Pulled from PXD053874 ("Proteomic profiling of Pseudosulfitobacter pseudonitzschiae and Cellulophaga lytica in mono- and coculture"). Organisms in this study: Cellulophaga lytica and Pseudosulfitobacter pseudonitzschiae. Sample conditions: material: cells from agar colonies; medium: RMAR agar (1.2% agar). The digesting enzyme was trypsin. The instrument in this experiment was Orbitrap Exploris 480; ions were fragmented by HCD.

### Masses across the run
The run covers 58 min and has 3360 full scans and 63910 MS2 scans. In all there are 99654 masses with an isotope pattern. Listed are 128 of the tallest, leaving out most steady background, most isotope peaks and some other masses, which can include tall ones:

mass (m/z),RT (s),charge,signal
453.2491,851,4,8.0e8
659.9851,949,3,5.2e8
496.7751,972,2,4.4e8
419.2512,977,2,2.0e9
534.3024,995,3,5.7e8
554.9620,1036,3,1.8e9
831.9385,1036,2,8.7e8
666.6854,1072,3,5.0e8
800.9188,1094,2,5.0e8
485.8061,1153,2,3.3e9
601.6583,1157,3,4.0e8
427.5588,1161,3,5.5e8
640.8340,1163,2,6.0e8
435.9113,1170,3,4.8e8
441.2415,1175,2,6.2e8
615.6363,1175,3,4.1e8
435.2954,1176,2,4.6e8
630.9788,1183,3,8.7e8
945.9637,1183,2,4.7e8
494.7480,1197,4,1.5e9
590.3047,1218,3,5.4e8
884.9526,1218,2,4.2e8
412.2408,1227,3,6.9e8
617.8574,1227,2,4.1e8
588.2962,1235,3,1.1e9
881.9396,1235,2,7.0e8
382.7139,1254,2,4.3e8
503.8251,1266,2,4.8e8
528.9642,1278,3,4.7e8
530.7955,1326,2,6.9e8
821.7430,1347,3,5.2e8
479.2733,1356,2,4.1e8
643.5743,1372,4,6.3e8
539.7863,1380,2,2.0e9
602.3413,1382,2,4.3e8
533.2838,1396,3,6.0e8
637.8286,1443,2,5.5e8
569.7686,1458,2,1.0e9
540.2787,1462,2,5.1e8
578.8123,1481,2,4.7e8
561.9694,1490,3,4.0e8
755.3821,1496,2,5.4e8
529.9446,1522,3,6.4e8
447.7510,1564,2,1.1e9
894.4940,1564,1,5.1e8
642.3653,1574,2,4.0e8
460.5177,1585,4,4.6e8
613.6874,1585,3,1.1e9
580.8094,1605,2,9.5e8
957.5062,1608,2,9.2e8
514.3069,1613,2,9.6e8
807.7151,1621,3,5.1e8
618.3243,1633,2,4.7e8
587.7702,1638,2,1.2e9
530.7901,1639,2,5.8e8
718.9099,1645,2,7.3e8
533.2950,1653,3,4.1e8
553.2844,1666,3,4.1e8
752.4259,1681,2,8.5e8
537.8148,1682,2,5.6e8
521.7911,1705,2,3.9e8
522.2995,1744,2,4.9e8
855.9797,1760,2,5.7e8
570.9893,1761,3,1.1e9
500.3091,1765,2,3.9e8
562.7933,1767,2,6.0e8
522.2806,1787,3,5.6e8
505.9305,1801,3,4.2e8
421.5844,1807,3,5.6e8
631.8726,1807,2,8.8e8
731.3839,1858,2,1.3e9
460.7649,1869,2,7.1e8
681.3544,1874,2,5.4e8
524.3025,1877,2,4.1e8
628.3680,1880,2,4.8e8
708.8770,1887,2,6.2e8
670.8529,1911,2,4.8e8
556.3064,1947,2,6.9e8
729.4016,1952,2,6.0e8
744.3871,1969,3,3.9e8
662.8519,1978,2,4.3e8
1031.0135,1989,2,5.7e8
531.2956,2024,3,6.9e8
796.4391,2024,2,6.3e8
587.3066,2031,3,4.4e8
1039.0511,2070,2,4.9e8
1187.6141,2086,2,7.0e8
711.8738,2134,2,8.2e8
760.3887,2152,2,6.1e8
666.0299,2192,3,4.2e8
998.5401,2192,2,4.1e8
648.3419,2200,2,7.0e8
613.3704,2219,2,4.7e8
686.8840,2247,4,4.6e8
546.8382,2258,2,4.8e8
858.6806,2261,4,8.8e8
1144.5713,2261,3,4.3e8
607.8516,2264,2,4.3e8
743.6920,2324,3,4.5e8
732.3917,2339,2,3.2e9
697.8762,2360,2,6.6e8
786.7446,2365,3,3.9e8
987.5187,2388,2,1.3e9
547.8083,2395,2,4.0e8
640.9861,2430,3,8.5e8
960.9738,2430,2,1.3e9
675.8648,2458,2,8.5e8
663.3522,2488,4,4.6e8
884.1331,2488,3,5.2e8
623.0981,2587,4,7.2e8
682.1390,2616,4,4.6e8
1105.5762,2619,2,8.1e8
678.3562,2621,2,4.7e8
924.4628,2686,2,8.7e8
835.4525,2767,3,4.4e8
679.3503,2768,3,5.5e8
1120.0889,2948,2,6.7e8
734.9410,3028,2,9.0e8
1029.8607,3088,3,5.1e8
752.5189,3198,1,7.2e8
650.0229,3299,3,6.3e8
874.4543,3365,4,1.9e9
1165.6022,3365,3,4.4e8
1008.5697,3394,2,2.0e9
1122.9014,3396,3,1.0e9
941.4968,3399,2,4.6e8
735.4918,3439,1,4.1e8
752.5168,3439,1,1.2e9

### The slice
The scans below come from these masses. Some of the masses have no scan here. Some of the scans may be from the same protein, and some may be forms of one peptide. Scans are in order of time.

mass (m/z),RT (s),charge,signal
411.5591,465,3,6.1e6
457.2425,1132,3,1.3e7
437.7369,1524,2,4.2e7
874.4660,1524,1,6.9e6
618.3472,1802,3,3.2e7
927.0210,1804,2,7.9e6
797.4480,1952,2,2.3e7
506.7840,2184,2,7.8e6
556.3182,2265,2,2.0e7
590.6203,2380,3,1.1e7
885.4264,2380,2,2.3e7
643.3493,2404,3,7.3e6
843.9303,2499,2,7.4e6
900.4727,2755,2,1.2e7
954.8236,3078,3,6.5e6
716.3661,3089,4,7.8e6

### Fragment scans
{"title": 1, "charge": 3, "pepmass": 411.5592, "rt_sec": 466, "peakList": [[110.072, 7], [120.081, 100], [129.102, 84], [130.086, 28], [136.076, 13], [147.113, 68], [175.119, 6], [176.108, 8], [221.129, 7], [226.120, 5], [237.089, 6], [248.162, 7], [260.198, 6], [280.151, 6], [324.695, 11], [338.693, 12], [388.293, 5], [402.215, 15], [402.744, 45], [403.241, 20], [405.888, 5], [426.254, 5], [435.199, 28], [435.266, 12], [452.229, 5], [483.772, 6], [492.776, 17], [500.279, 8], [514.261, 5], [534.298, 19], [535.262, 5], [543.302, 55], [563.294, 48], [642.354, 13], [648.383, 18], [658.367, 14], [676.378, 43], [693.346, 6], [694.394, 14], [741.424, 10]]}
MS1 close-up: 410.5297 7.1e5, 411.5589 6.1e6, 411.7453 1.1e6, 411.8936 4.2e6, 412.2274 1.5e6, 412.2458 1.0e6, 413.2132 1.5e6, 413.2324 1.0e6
Candidate: FTDKVKEHTK - confident, 99%
From: Ferrochelatase (hemH, F0R9N5)
Assignments:
mz,ion
120.081,F immonium
129.102,y1-H2O
147.113,y1
543.302,y9^2
130.086,y1-NH3
534.298,y9-H2O^2
492.776,y8^2
642.354,y5
435.266,y7^2
741.424,y6
110.072,H immonium
248.162,y2
221.129,a2
483.772,y8-H2O^2
514.261,y4
426.254,y7-H2O^2
405.888,p-NH3^3

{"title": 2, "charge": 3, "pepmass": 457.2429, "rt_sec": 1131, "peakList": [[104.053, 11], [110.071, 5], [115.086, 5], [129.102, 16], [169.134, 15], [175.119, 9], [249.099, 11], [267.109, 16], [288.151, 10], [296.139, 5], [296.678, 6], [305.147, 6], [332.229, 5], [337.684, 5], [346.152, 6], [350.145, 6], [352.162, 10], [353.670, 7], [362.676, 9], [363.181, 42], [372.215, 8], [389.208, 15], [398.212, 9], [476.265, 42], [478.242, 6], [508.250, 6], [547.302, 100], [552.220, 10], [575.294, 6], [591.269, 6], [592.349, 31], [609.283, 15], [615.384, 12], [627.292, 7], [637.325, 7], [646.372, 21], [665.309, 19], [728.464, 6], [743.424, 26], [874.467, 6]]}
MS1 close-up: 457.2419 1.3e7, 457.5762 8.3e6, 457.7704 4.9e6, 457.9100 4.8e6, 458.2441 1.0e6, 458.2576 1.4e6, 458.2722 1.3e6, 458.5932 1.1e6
Candidate: EHTKMPVALGMR - confident, 99%
From: Ferrochelatase (hemH, F0R9N5)
Assignments:
mz,ion
547.302,y5
476.265,y4
363.181,y3
743.424,y7
646.372,y6
267.109,b2
609.283,b5-H2O
104.053,M immonium
249.099,b2-H2O
288.151,y2-H2O
175.119,y1
362.676,b6^2
372.215,y7^2
627.292,b5
353.670,b6-H2O^2
478.242,b4-H2O
305.147,b5-H2O^2
350.145,b3-H2O
346.152,y3-NH3
874.467,y8
110.071,H immonium

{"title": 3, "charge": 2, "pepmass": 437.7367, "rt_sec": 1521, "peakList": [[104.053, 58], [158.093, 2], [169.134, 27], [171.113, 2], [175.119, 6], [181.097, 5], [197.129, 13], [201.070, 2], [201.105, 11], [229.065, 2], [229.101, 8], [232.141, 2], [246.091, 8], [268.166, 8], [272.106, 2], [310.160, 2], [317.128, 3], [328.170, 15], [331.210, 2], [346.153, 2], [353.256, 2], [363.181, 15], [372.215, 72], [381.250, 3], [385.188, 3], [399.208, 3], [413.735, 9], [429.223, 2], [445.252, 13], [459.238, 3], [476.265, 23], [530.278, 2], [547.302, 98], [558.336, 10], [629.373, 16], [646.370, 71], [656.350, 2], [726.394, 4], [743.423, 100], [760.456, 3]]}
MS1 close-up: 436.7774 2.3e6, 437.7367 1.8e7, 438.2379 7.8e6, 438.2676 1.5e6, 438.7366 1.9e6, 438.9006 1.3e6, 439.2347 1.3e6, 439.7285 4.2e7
Relative to scan 2, this peptide measures about 495.25 Da lighter. Shared peaks include scan 2's y1, y3, y4, y5, y6, y7 and y7^2.
Candidate: MPVALGMR - confident, 99%
From: Ferrochelatase (hemH, F0R9N5)
Assignments:
mz,ion
743.423,y7
547.302,y5
372.215,y7^2
646.370,y6
104.053,M immonium
169.134,int(PV-CO)
476.265,y4
363.181,y3
328.170,b3
197.129,int(PV)
201.105,a2
268.166,int(PVA)
229.101,b2
175.119,y1
726.394,y7-NH3
399.208,b4
381.250,int(PVAL)
459.238,y4-NH3
530.278,y5-NH3
310.160,b3-H2O
158.093,y1-NH3
346.153,y3-NH3
429.223,p-NH3^2
171.113,int(VA)

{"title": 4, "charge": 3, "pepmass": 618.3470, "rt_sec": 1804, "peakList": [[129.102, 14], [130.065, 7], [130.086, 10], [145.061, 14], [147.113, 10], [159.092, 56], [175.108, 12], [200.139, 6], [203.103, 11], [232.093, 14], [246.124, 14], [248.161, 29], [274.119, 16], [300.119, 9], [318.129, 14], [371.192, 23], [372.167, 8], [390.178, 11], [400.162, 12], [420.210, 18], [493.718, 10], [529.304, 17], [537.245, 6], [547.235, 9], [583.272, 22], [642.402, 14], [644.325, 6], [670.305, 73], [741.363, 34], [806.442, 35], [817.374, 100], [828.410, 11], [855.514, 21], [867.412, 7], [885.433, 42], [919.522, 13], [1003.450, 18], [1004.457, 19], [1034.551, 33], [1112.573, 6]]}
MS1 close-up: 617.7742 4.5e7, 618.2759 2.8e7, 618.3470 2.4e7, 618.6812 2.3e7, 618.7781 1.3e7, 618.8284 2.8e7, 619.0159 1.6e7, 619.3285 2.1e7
Candidate: MKGVLLVNLGSPDSPTPK - confident, 99%
From: Ferrochelatase (hemH, F0R9N5)
Assignments:
mz,ion
885.433,y9
371.192,y7^2
855.514,b8
529.304,y5
642.402,b6
129.102,y1-H2O
828.410,y8
130.086,y1-NH3
147.113,y1
300.119,int(SPD)
867.412,y9-H2O
1112.573,y11
644.325,y6
Likely also present: SGSWFSYGDTK (2+), giving b2 145.061, b3 232.093, y2 248.161, y4 420.210, y5 583.272, y6 670.305, y7 817.374, y8 1003.450

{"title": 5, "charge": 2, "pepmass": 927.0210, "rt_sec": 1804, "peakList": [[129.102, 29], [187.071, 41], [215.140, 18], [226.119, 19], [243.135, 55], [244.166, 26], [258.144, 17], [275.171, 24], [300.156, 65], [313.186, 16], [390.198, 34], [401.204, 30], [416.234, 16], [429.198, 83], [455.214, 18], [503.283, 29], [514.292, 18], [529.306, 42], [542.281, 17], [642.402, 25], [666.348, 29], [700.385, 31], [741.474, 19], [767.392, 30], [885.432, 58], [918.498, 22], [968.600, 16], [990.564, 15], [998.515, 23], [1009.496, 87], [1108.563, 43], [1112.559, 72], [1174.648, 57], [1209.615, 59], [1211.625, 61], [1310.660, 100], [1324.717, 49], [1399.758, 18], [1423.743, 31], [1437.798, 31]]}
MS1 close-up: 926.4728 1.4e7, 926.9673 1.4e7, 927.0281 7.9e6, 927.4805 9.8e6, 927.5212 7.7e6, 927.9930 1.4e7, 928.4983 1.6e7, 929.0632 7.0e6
Same neutral mass as scan 4, in a different charge state and at about the same time. Recurring here: scan 4's b6, y5, y9 and y11.
Candidate: MKGVLLVNLGSPDSPTPK - fairly confident, 90%
From: Ferrochelatase (hemH, F0R9N5)
Assignments:
mz,ion
1112.559,y11
1211.625,y12
885.432,y9
1324.717,b13
529.306,y5
1437.798,y14
129.102,y1-H2O
244.166,y2
642.402,b6
998.515,y10
918.498,p-NH3^2
741.474,b7
258.144,int(LGS)
416.234,b4
968.600,b9

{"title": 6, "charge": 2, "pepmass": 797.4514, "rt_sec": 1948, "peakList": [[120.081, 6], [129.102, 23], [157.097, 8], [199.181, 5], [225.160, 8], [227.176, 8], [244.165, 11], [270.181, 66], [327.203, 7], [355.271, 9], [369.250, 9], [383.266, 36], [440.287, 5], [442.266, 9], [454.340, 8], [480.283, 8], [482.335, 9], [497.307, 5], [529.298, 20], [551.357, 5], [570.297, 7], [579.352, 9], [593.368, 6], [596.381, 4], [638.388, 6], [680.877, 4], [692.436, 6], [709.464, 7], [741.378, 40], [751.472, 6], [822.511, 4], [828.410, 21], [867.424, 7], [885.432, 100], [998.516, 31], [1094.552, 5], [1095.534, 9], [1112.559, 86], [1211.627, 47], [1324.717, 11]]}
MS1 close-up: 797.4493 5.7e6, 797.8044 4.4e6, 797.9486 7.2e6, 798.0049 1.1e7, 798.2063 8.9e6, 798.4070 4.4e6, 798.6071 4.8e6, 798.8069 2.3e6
Relative to scan 4, this peptide measures about 259.13 Da lighter. The peaks in common include scan 4's y5, y8, y9 and y11. Moved by the same mass: scan 4's b6 to 383.266 (b4 here), b8 to 596.381 (b6 here).
Candidate: GVLLVNLGSPDSPTPK - confident, 99%
From: Ferrochelatase (hemH, F0R9N5)
Assignments:
mz,ion
885.432,y9
1112.559,y11
270.181,b3
1211.627,y12
741.378,y7
383.266,b4
998.516,y10
129.102,a2
828.410,y8
529.298,y5
244.165,y2
1324.717,y13
442.266,y4
1095.534,y11-NH3
579.352,b6-NH3
482.335,b5
355.271,a4
454.340,a5
227.176,int(LL)
157.097,b2
867.424,y9-H2O
709.464,b7
327.203,y3-H2O
692.436,b7-NH3
199.181,int(LL-CO)
1094.552,y11-H2O
440.287,int(LLVN)
596.381,b6

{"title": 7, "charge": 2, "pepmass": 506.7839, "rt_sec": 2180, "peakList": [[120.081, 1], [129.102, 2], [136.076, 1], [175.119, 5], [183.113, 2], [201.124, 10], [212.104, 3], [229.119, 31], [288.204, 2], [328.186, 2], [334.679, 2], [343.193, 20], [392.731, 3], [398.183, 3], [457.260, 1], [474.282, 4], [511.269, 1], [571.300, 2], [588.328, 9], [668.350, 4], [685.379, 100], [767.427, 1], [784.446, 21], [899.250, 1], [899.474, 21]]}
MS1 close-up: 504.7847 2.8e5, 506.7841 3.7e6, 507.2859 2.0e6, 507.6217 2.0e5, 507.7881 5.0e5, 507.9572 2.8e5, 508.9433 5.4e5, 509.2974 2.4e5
Candidate: IDVPNWLR - confident, 99%
From: Ferrochelatase (hemH, F0R9N5)
Assignments:
mz,ion
685.379,y5
229.119,b2
899.474,y7
784.446,y6
343.193,y5^2
201.124,a2
588.328,y4
175.119,y1
668.350,y5-NH3
474.282,y3
392.731,y6^2
398.183,int(PNW)
212.104,int(PN)
334.679,y5-NH3^2
328.186,b3
571.300,y4-NH3
288.204,y2
457.260,y3-NH3
767.427,y6-NH3
511.269,int(PNWL)

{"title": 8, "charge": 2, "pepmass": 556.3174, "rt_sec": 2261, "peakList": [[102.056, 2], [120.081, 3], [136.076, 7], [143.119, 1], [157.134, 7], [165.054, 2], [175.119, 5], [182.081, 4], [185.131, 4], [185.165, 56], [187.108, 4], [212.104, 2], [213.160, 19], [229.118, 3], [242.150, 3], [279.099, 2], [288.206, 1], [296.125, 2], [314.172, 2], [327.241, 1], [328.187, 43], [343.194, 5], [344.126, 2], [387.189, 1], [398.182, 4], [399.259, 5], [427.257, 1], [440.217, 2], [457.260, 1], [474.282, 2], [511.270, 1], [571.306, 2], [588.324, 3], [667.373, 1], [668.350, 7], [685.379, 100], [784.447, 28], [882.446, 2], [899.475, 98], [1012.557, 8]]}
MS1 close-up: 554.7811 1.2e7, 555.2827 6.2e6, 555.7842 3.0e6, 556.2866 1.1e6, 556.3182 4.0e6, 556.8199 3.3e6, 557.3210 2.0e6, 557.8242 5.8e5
Against scan 7, the neutral mass is about 99.07 Da heavier. The peaks in common include that scan's y1, y2, y3, y4, y5, y5^2, y6 and y7. Moved by the same mass: scan 7's b2 to 328.187 (b3 here), b3 to 427.257 (b4 here).
Candidate: VIDVPNWLR - confident, 99%
From: Ferrochelatase (hemH, F0R9N5)
Assignments:
mz,ion
685.379,y5
899.475,y7
185.165,a2
328.187,b3
784.447,y6
213.160,b2
1012.557,y8
668.350,y5-NH3
175.119,y1
343.194,y5^2
399.259,a4
398.182,int(PNW)
229.118,int(ID)
588.324,y4
882.446,y7-NH3
474.282,y3
212.104,int(PN)
511.270,int(PNWL)
457.260,y3-NH3
288.206,y2
427.257,b4

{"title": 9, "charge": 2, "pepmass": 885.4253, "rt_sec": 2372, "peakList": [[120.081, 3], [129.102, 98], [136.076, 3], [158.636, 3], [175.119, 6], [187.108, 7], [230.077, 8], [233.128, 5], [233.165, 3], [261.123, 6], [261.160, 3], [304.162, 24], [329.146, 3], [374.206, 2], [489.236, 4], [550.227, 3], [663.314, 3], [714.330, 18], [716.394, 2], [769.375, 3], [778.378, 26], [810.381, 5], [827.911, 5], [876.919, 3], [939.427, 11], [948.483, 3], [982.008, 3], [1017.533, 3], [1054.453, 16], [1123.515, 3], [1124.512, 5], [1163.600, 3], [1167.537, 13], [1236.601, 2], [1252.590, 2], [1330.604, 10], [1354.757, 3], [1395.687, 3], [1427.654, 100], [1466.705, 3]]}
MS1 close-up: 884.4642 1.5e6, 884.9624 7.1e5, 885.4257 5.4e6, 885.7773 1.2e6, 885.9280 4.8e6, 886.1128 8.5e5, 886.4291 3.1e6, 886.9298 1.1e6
Candidate: DVKPYLDEFLMDER - confident, 99%
From: Ferrochelatase (hemH, F0R9N5)
Assignments:
mz,ion
1427.654,y11
778.378,y12^2
304.162,y2
714.330,y11^2
1054.453,y8
1167.537,y9
939.427,y7
1330.604,y10
187.108,a2
261.123,int(PY)
175.119,y1
810.381,y6
827.911,y13^2
233.128,int(PY-CO)
489.236,int(PYLD)
136.076,Y immonium
769.375,y12-H2O^2
663.314,y5
261.160,int(FL)
876.919,p-NH3^2
550.227,y4
120.081,F immonium
233.165,int(FL-CO)
716.394,b6
374.206,int(PYL)

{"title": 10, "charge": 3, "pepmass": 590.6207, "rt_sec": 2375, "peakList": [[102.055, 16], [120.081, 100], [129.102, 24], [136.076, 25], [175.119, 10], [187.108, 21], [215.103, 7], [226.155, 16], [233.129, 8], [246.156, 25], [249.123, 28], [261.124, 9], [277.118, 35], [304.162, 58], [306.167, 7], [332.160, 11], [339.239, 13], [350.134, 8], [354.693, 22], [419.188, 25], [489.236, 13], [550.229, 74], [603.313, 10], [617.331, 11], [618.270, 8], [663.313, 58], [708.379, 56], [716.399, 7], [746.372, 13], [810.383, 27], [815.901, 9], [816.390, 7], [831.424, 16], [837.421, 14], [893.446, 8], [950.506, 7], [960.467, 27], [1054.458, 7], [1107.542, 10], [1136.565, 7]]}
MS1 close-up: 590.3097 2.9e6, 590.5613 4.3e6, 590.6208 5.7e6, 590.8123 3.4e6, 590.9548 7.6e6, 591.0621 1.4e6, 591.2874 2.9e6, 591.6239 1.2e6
Same neutral mass as scan 9, at another charge and at about the same time. The peaks in common include scan 9's b6, y1, y2, y4, y5, y6 and y8.
Candidate: DVKPYLDEFLMDER - confident, 99%
From: Ferrochelatase (hemH, F0R9N5)
Assignments:
mz,ion
120.081,F immonium
550.229,y4
663.313,y5
304.162,y2
277.118,int(EF)
249.123,int(EF-CO)
960.467,b8
810.383,y6
136.076,Y immonium
419.188,y3
187.108,a2
831.424,b7
102.055,E immonium
226.155,int(KP)
489.236,int(PYLD)
332.160,y5^2
175.119,y1
603.313,b5
1107.542,b9
261.124,int(PY)
233.129,int(PY-CO)
1054.458,y8
716.399,b6
215.103,b2

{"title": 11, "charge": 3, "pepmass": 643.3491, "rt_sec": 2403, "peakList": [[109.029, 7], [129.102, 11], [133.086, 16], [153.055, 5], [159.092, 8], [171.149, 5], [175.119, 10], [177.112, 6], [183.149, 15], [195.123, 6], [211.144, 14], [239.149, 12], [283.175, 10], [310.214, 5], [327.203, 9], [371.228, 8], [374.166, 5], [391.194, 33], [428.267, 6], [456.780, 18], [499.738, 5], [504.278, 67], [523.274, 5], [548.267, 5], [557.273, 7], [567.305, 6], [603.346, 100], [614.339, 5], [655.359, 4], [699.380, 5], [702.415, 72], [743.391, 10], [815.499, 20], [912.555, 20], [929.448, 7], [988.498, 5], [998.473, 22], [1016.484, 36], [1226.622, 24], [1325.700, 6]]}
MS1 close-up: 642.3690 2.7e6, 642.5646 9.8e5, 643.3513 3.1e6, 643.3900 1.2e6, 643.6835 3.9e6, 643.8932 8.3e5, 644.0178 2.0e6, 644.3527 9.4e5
Candidate: KIWWEEGSPLVVISER - confident, 99%
From: Ferrochelatase (hemH, F0R9N5)
Assignments:
mz,ion
603.346,y5
702.415,y6
504.278,y4
1016.484,b8
391.194,y3
1226.622,b10
998.473,b8-H2O
815.499,y7
912.555,y8
456.780,y8^2
183.149,int(PL-CO)
211.144,int(PL)
175.119,y1
743.391,b5
159.092,W immonium
557.273,b9^2
929.448,b7
428.267,b3
1325.700,b11
310.214,int(PLV)
499.738,b8-H2O^2
614.339,b4
374.166,y3-NH3
548.267,b9-H2O^2

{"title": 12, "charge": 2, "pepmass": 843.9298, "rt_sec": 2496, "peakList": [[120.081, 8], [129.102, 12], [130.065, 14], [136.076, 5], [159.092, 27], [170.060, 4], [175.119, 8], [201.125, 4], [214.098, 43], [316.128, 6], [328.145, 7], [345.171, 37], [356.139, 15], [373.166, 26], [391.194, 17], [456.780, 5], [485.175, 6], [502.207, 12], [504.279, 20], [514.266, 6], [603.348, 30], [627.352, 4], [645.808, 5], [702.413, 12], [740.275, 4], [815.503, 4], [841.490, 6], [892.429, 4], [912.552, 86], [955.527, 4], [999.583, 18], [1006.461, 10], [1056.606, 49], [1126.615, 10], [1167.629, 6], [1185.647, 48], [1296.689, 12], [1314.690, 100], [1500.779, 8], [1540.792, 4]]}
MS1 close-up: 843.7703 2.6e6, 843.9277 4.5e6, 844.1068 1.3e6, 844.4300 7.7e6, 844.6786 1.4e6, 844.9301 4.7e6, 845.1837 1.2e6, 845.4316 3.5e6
Against scan 11, the neutral mass is about 241.18 Da lighter. Recurring here: that scan's y1, y3, y4, y5, y6, y7, y8 and y8^2. Moved by the same mass: scan 11's b4 to 373.166 (b2 here), b5 to 502.207 (b3 here).
Candidate: WWEEGSPLVVISER - confident, 99%
From: Ferrochelatase (hemH, F0R9N5)
Assignments:
mz,ion
1314.690,y12
912.552,y8
1056.606,y10
1185.647,y11
345.171,a2
603.348,y5
159.092,W immonium
373.166,b2
504.279,y4
999.583,y9
391.194,y3
702.413,y6
1296.689,y12-H2O
502.207,b3
1500.779,y13
175.119,y1
316.128,int(WE)
1167.629,y11-H2O
456.780,y8^2
815.503,y7
201.125,int(IS)

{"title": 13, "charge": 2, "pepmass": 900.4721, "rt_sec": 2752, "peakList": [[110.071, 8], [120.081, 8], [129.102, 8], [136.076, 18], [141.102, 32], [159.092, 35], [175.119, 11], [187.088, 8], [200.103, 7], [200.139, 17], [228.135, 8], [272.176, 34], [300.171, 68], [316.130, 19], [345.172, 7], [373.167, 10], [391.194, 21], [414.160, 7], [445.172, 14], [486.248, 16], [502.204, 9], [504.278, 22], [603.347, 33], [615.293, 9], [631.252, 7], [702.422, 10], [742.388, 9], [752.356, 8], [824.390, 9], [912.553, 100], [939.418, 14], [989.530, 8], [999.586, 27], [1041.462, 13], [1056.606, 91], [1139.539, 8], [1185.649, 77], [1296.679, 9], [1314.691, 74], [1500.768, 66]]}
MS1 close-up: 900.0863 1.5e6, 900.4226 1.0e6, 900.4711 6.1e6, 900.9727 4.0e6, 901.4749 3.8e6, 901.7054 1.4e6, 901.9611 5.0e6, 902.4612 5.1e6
Against scan 12, the neutral mass is about 113.08 Da heavier. Shared peaks include scan 12's y5, y6, y8, y9, y10, y11, y12 and y13. Moved by the same mass: scan 12's b2 to 486.248 (b3 here), b3 to 615.293 (b4 here).
Candidate: IWWEEGSPLVVISER - confident, 99%
From: Ferrochelatase (hemH, F0R9N5)
Assignments:
mz,ion
912.553,y8
1056.606,y10
1185.649,y11
1314.691,y12
300.171,b2
1500.768,y13
159.092,W immonium
272.176,a2
603.347,y5
999.586,y9
504.278,y4
391.194,y3
316.130,int(WE)
486.248,b3
445.172,int(WEE)
175.119,y1
373.167,int(WW)
702.422,y6
615.293,b4
631.252,int(WWEE)
345.172,int(WW-CO)

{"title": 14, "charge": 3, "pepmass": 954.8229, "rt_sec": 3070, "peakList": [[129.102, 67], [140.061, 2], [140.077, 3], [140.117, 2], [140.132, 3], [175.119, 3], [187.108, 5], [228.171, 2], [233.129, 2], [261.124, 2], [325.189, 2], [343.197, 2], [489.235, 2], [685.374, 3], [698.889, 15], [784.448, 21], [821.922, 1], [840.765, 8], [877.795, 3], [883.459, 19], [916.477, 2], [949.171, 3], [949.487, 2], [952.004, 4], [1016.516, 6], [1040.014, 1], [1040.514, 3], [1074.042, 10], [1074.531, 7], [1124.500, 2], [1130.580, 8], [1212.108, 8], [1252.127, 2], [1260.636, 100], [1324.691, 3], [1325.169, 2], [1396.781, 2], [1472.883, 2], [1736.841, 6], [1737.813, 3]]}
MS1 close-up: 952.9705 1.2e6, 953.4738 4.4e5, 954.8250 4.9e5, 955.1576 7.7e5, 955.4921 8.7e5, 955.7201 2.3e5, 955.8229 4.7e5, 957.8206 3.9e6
Compared with scan 9, the neutral mass is about 1092.61 Da heavier. Recurring here: scan 9's y1. Moved by the same mass, divided by the ion's charge: scan 9's y2 to 1396.781 (y11 here), y11^2 to 1260.636 (y20^2 here), y12^2 to 1324.691 (y21^2 here).
Candidate: DVKPYLDEFLMDERVIDVPNWLR - confident, 99%
From: Ferrochelatase (hemH, F0R9N5)
Assignments:
mz,ion
1260.636,y20^2
784.448,y6
883.459,y21^3
698.889,y11^2
1074.042,y17^2
1130.580,y18^2
840.765,y20^3
1212.108,y19^2
1016.516,y16^2
187.108,a2
952.004,y15^2
1324.691,y21^2
685.374,y5
1040.514,b17^2 iso1
175.119,y1
1252.127,y20-NH3^2
261.124,int(PY)
916.477,y22^3
325.189,b3-H2O
233.129,int(PY-CO)
1396.781,y11
489.235,int(PYLD)
228.171,int(VK)
343.197,b3
821.922,y13^2
1040.014,b17^2

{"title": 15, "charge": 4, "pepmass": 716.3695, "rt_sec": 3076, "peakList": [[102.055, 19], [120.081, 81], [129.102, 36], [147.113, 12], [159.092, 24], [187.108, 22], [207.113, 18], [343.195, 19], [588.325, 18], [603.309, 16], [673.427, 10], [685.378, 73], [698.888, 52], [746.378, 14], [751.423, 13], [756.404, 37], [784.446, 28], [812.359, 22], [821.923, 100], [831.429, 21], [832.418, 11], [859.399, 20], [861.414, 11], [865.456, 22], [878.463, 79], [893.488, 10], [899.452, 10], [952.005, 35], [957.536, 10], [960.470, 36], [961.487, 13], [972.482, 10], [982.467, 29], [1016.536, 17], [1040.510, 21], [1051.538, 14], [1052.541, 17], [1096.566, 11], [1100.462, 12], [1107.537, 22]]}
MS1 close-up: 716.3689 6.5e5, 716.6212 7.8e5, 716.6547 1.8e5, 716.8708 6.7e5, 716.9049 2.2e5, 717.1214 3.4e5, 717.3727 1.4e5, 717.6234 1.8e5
Same neutral mass as scan 14, at another charge and at about the same time. The peaks in common include that scan's b3, y5, y6, y11^2, y13^2 and y15^2.
Candidate: DVKPYLDEFLMDERVIDVPNWLR - confident, 99%
From: Ferrochelatase (hemH, F0R9N5)
Assignments:
mz,ion
821.923,y13^2
120.081,F immonium
878.463,y14^2
685.378,y5
698.888,y11^2
756.404,y12^2
960.470,b8
952.005,y15^2
784.446,y6
159.092,W immonium
187.108,a2
1107.537,b9
831.429,b7
343.195,b3
102.055,E immonium
588.325,y4
603.309,b5
Likely also present: VHFTPDDIGLWNWTAVFK (3+), giving y1 147.113, b7 812.359, y7 865.456, b9 982.467, y8 1051.538

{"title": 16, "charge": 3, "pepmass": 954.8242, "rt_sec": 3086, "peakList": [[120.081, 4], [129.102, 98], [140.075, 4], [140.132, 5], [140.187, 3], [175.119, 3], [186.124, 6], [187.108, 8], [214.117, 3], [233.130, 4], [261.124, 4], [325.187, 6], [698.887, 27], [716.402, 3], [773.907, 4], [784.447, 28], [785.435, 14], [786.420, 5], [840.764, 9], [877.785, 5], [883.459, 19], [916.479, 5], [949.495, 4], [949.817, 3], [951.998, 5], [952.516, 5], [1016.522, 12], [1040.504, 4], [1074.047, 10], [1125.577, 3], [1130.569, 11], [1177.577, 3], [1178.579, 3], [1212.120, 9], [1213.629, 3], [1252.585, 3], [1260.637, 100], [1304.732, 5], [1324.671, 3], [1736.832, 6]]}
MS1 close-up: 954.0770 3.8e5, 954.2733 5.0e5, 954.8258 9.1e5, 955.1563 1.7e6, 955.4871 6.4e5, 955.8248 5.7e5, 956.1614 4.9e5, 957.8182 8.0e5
The same neutral mass as scan 15, in a different charge state and at about the same time. Shared peaks include scan 15's y6, y11^2 and y15^2.
Candidate: DVKPYLDEFLMDERVIDVPNWLR - fairly confident, 90%
From: Ferrochelatase (hemH, F0R9N5)
Assignments:
mz,ion
1260.637,y20^2
784.447,y6
698.887,y11^2
883.459,y21^3
1016.522,y16^2
1130.569,y18^2
1074.047,y17^2
1212.120,y19^2
187.108,a2
325.187,b3-H2O
951.998,y15^2
916.479,y22^3
120.081,F immonium
233.130,int(PY-CO)
261.124,int(PY)
1324.671,y21^2
175.119,y1
716.402,b6

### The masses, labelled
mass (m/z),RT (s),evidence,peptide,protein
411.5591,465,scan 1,FTDKVKEHTK,hemH
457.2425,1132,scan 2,EHTKMPVALGMR,hemH
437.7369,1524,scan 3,MPVALGMR,hemH
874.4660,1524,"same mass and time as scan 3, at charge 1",MPVALGMR,hemH
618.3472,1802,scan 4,MKGVLLVNLGSPDSPTPK,hemH
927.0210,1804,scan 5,MKGVLLVNLGSPDSPTPK,hemH
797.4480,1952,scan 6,GVLLVNLGSPDSPTPK,hemH
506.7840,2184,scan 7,IDVPNWLR,hemH
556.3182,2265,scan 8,VIDVPNWLR,hemH
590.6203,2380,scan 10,DVKPYLDEFLMDER,hemH
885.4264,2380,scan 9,DVKPYLDEFLMDER,hemH
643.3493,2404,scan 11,KIWWEEGSPLVVISER,hemH
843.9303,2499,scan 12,WWEEGSPLVVISER,hemH
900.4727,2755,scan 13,IWWEEGSPLVVISER,hemH
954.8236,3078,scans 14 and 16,DVKPYLDEFLMDERVIDVPNWLR,hemH
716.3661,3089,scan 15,DVKPYLDEFLMDERVIDVPNWLR,hemH

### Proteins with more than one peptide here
- Scans 1, 2, 3, 4, 5, 6, 7, 8, 9, 10, 11, 12, 13, 14, 15 and 16: 12 peptides of Ferrochelatase (hemH, F0R9N5). These scans cover residues 1-41 and 63-96 of its 343 residues.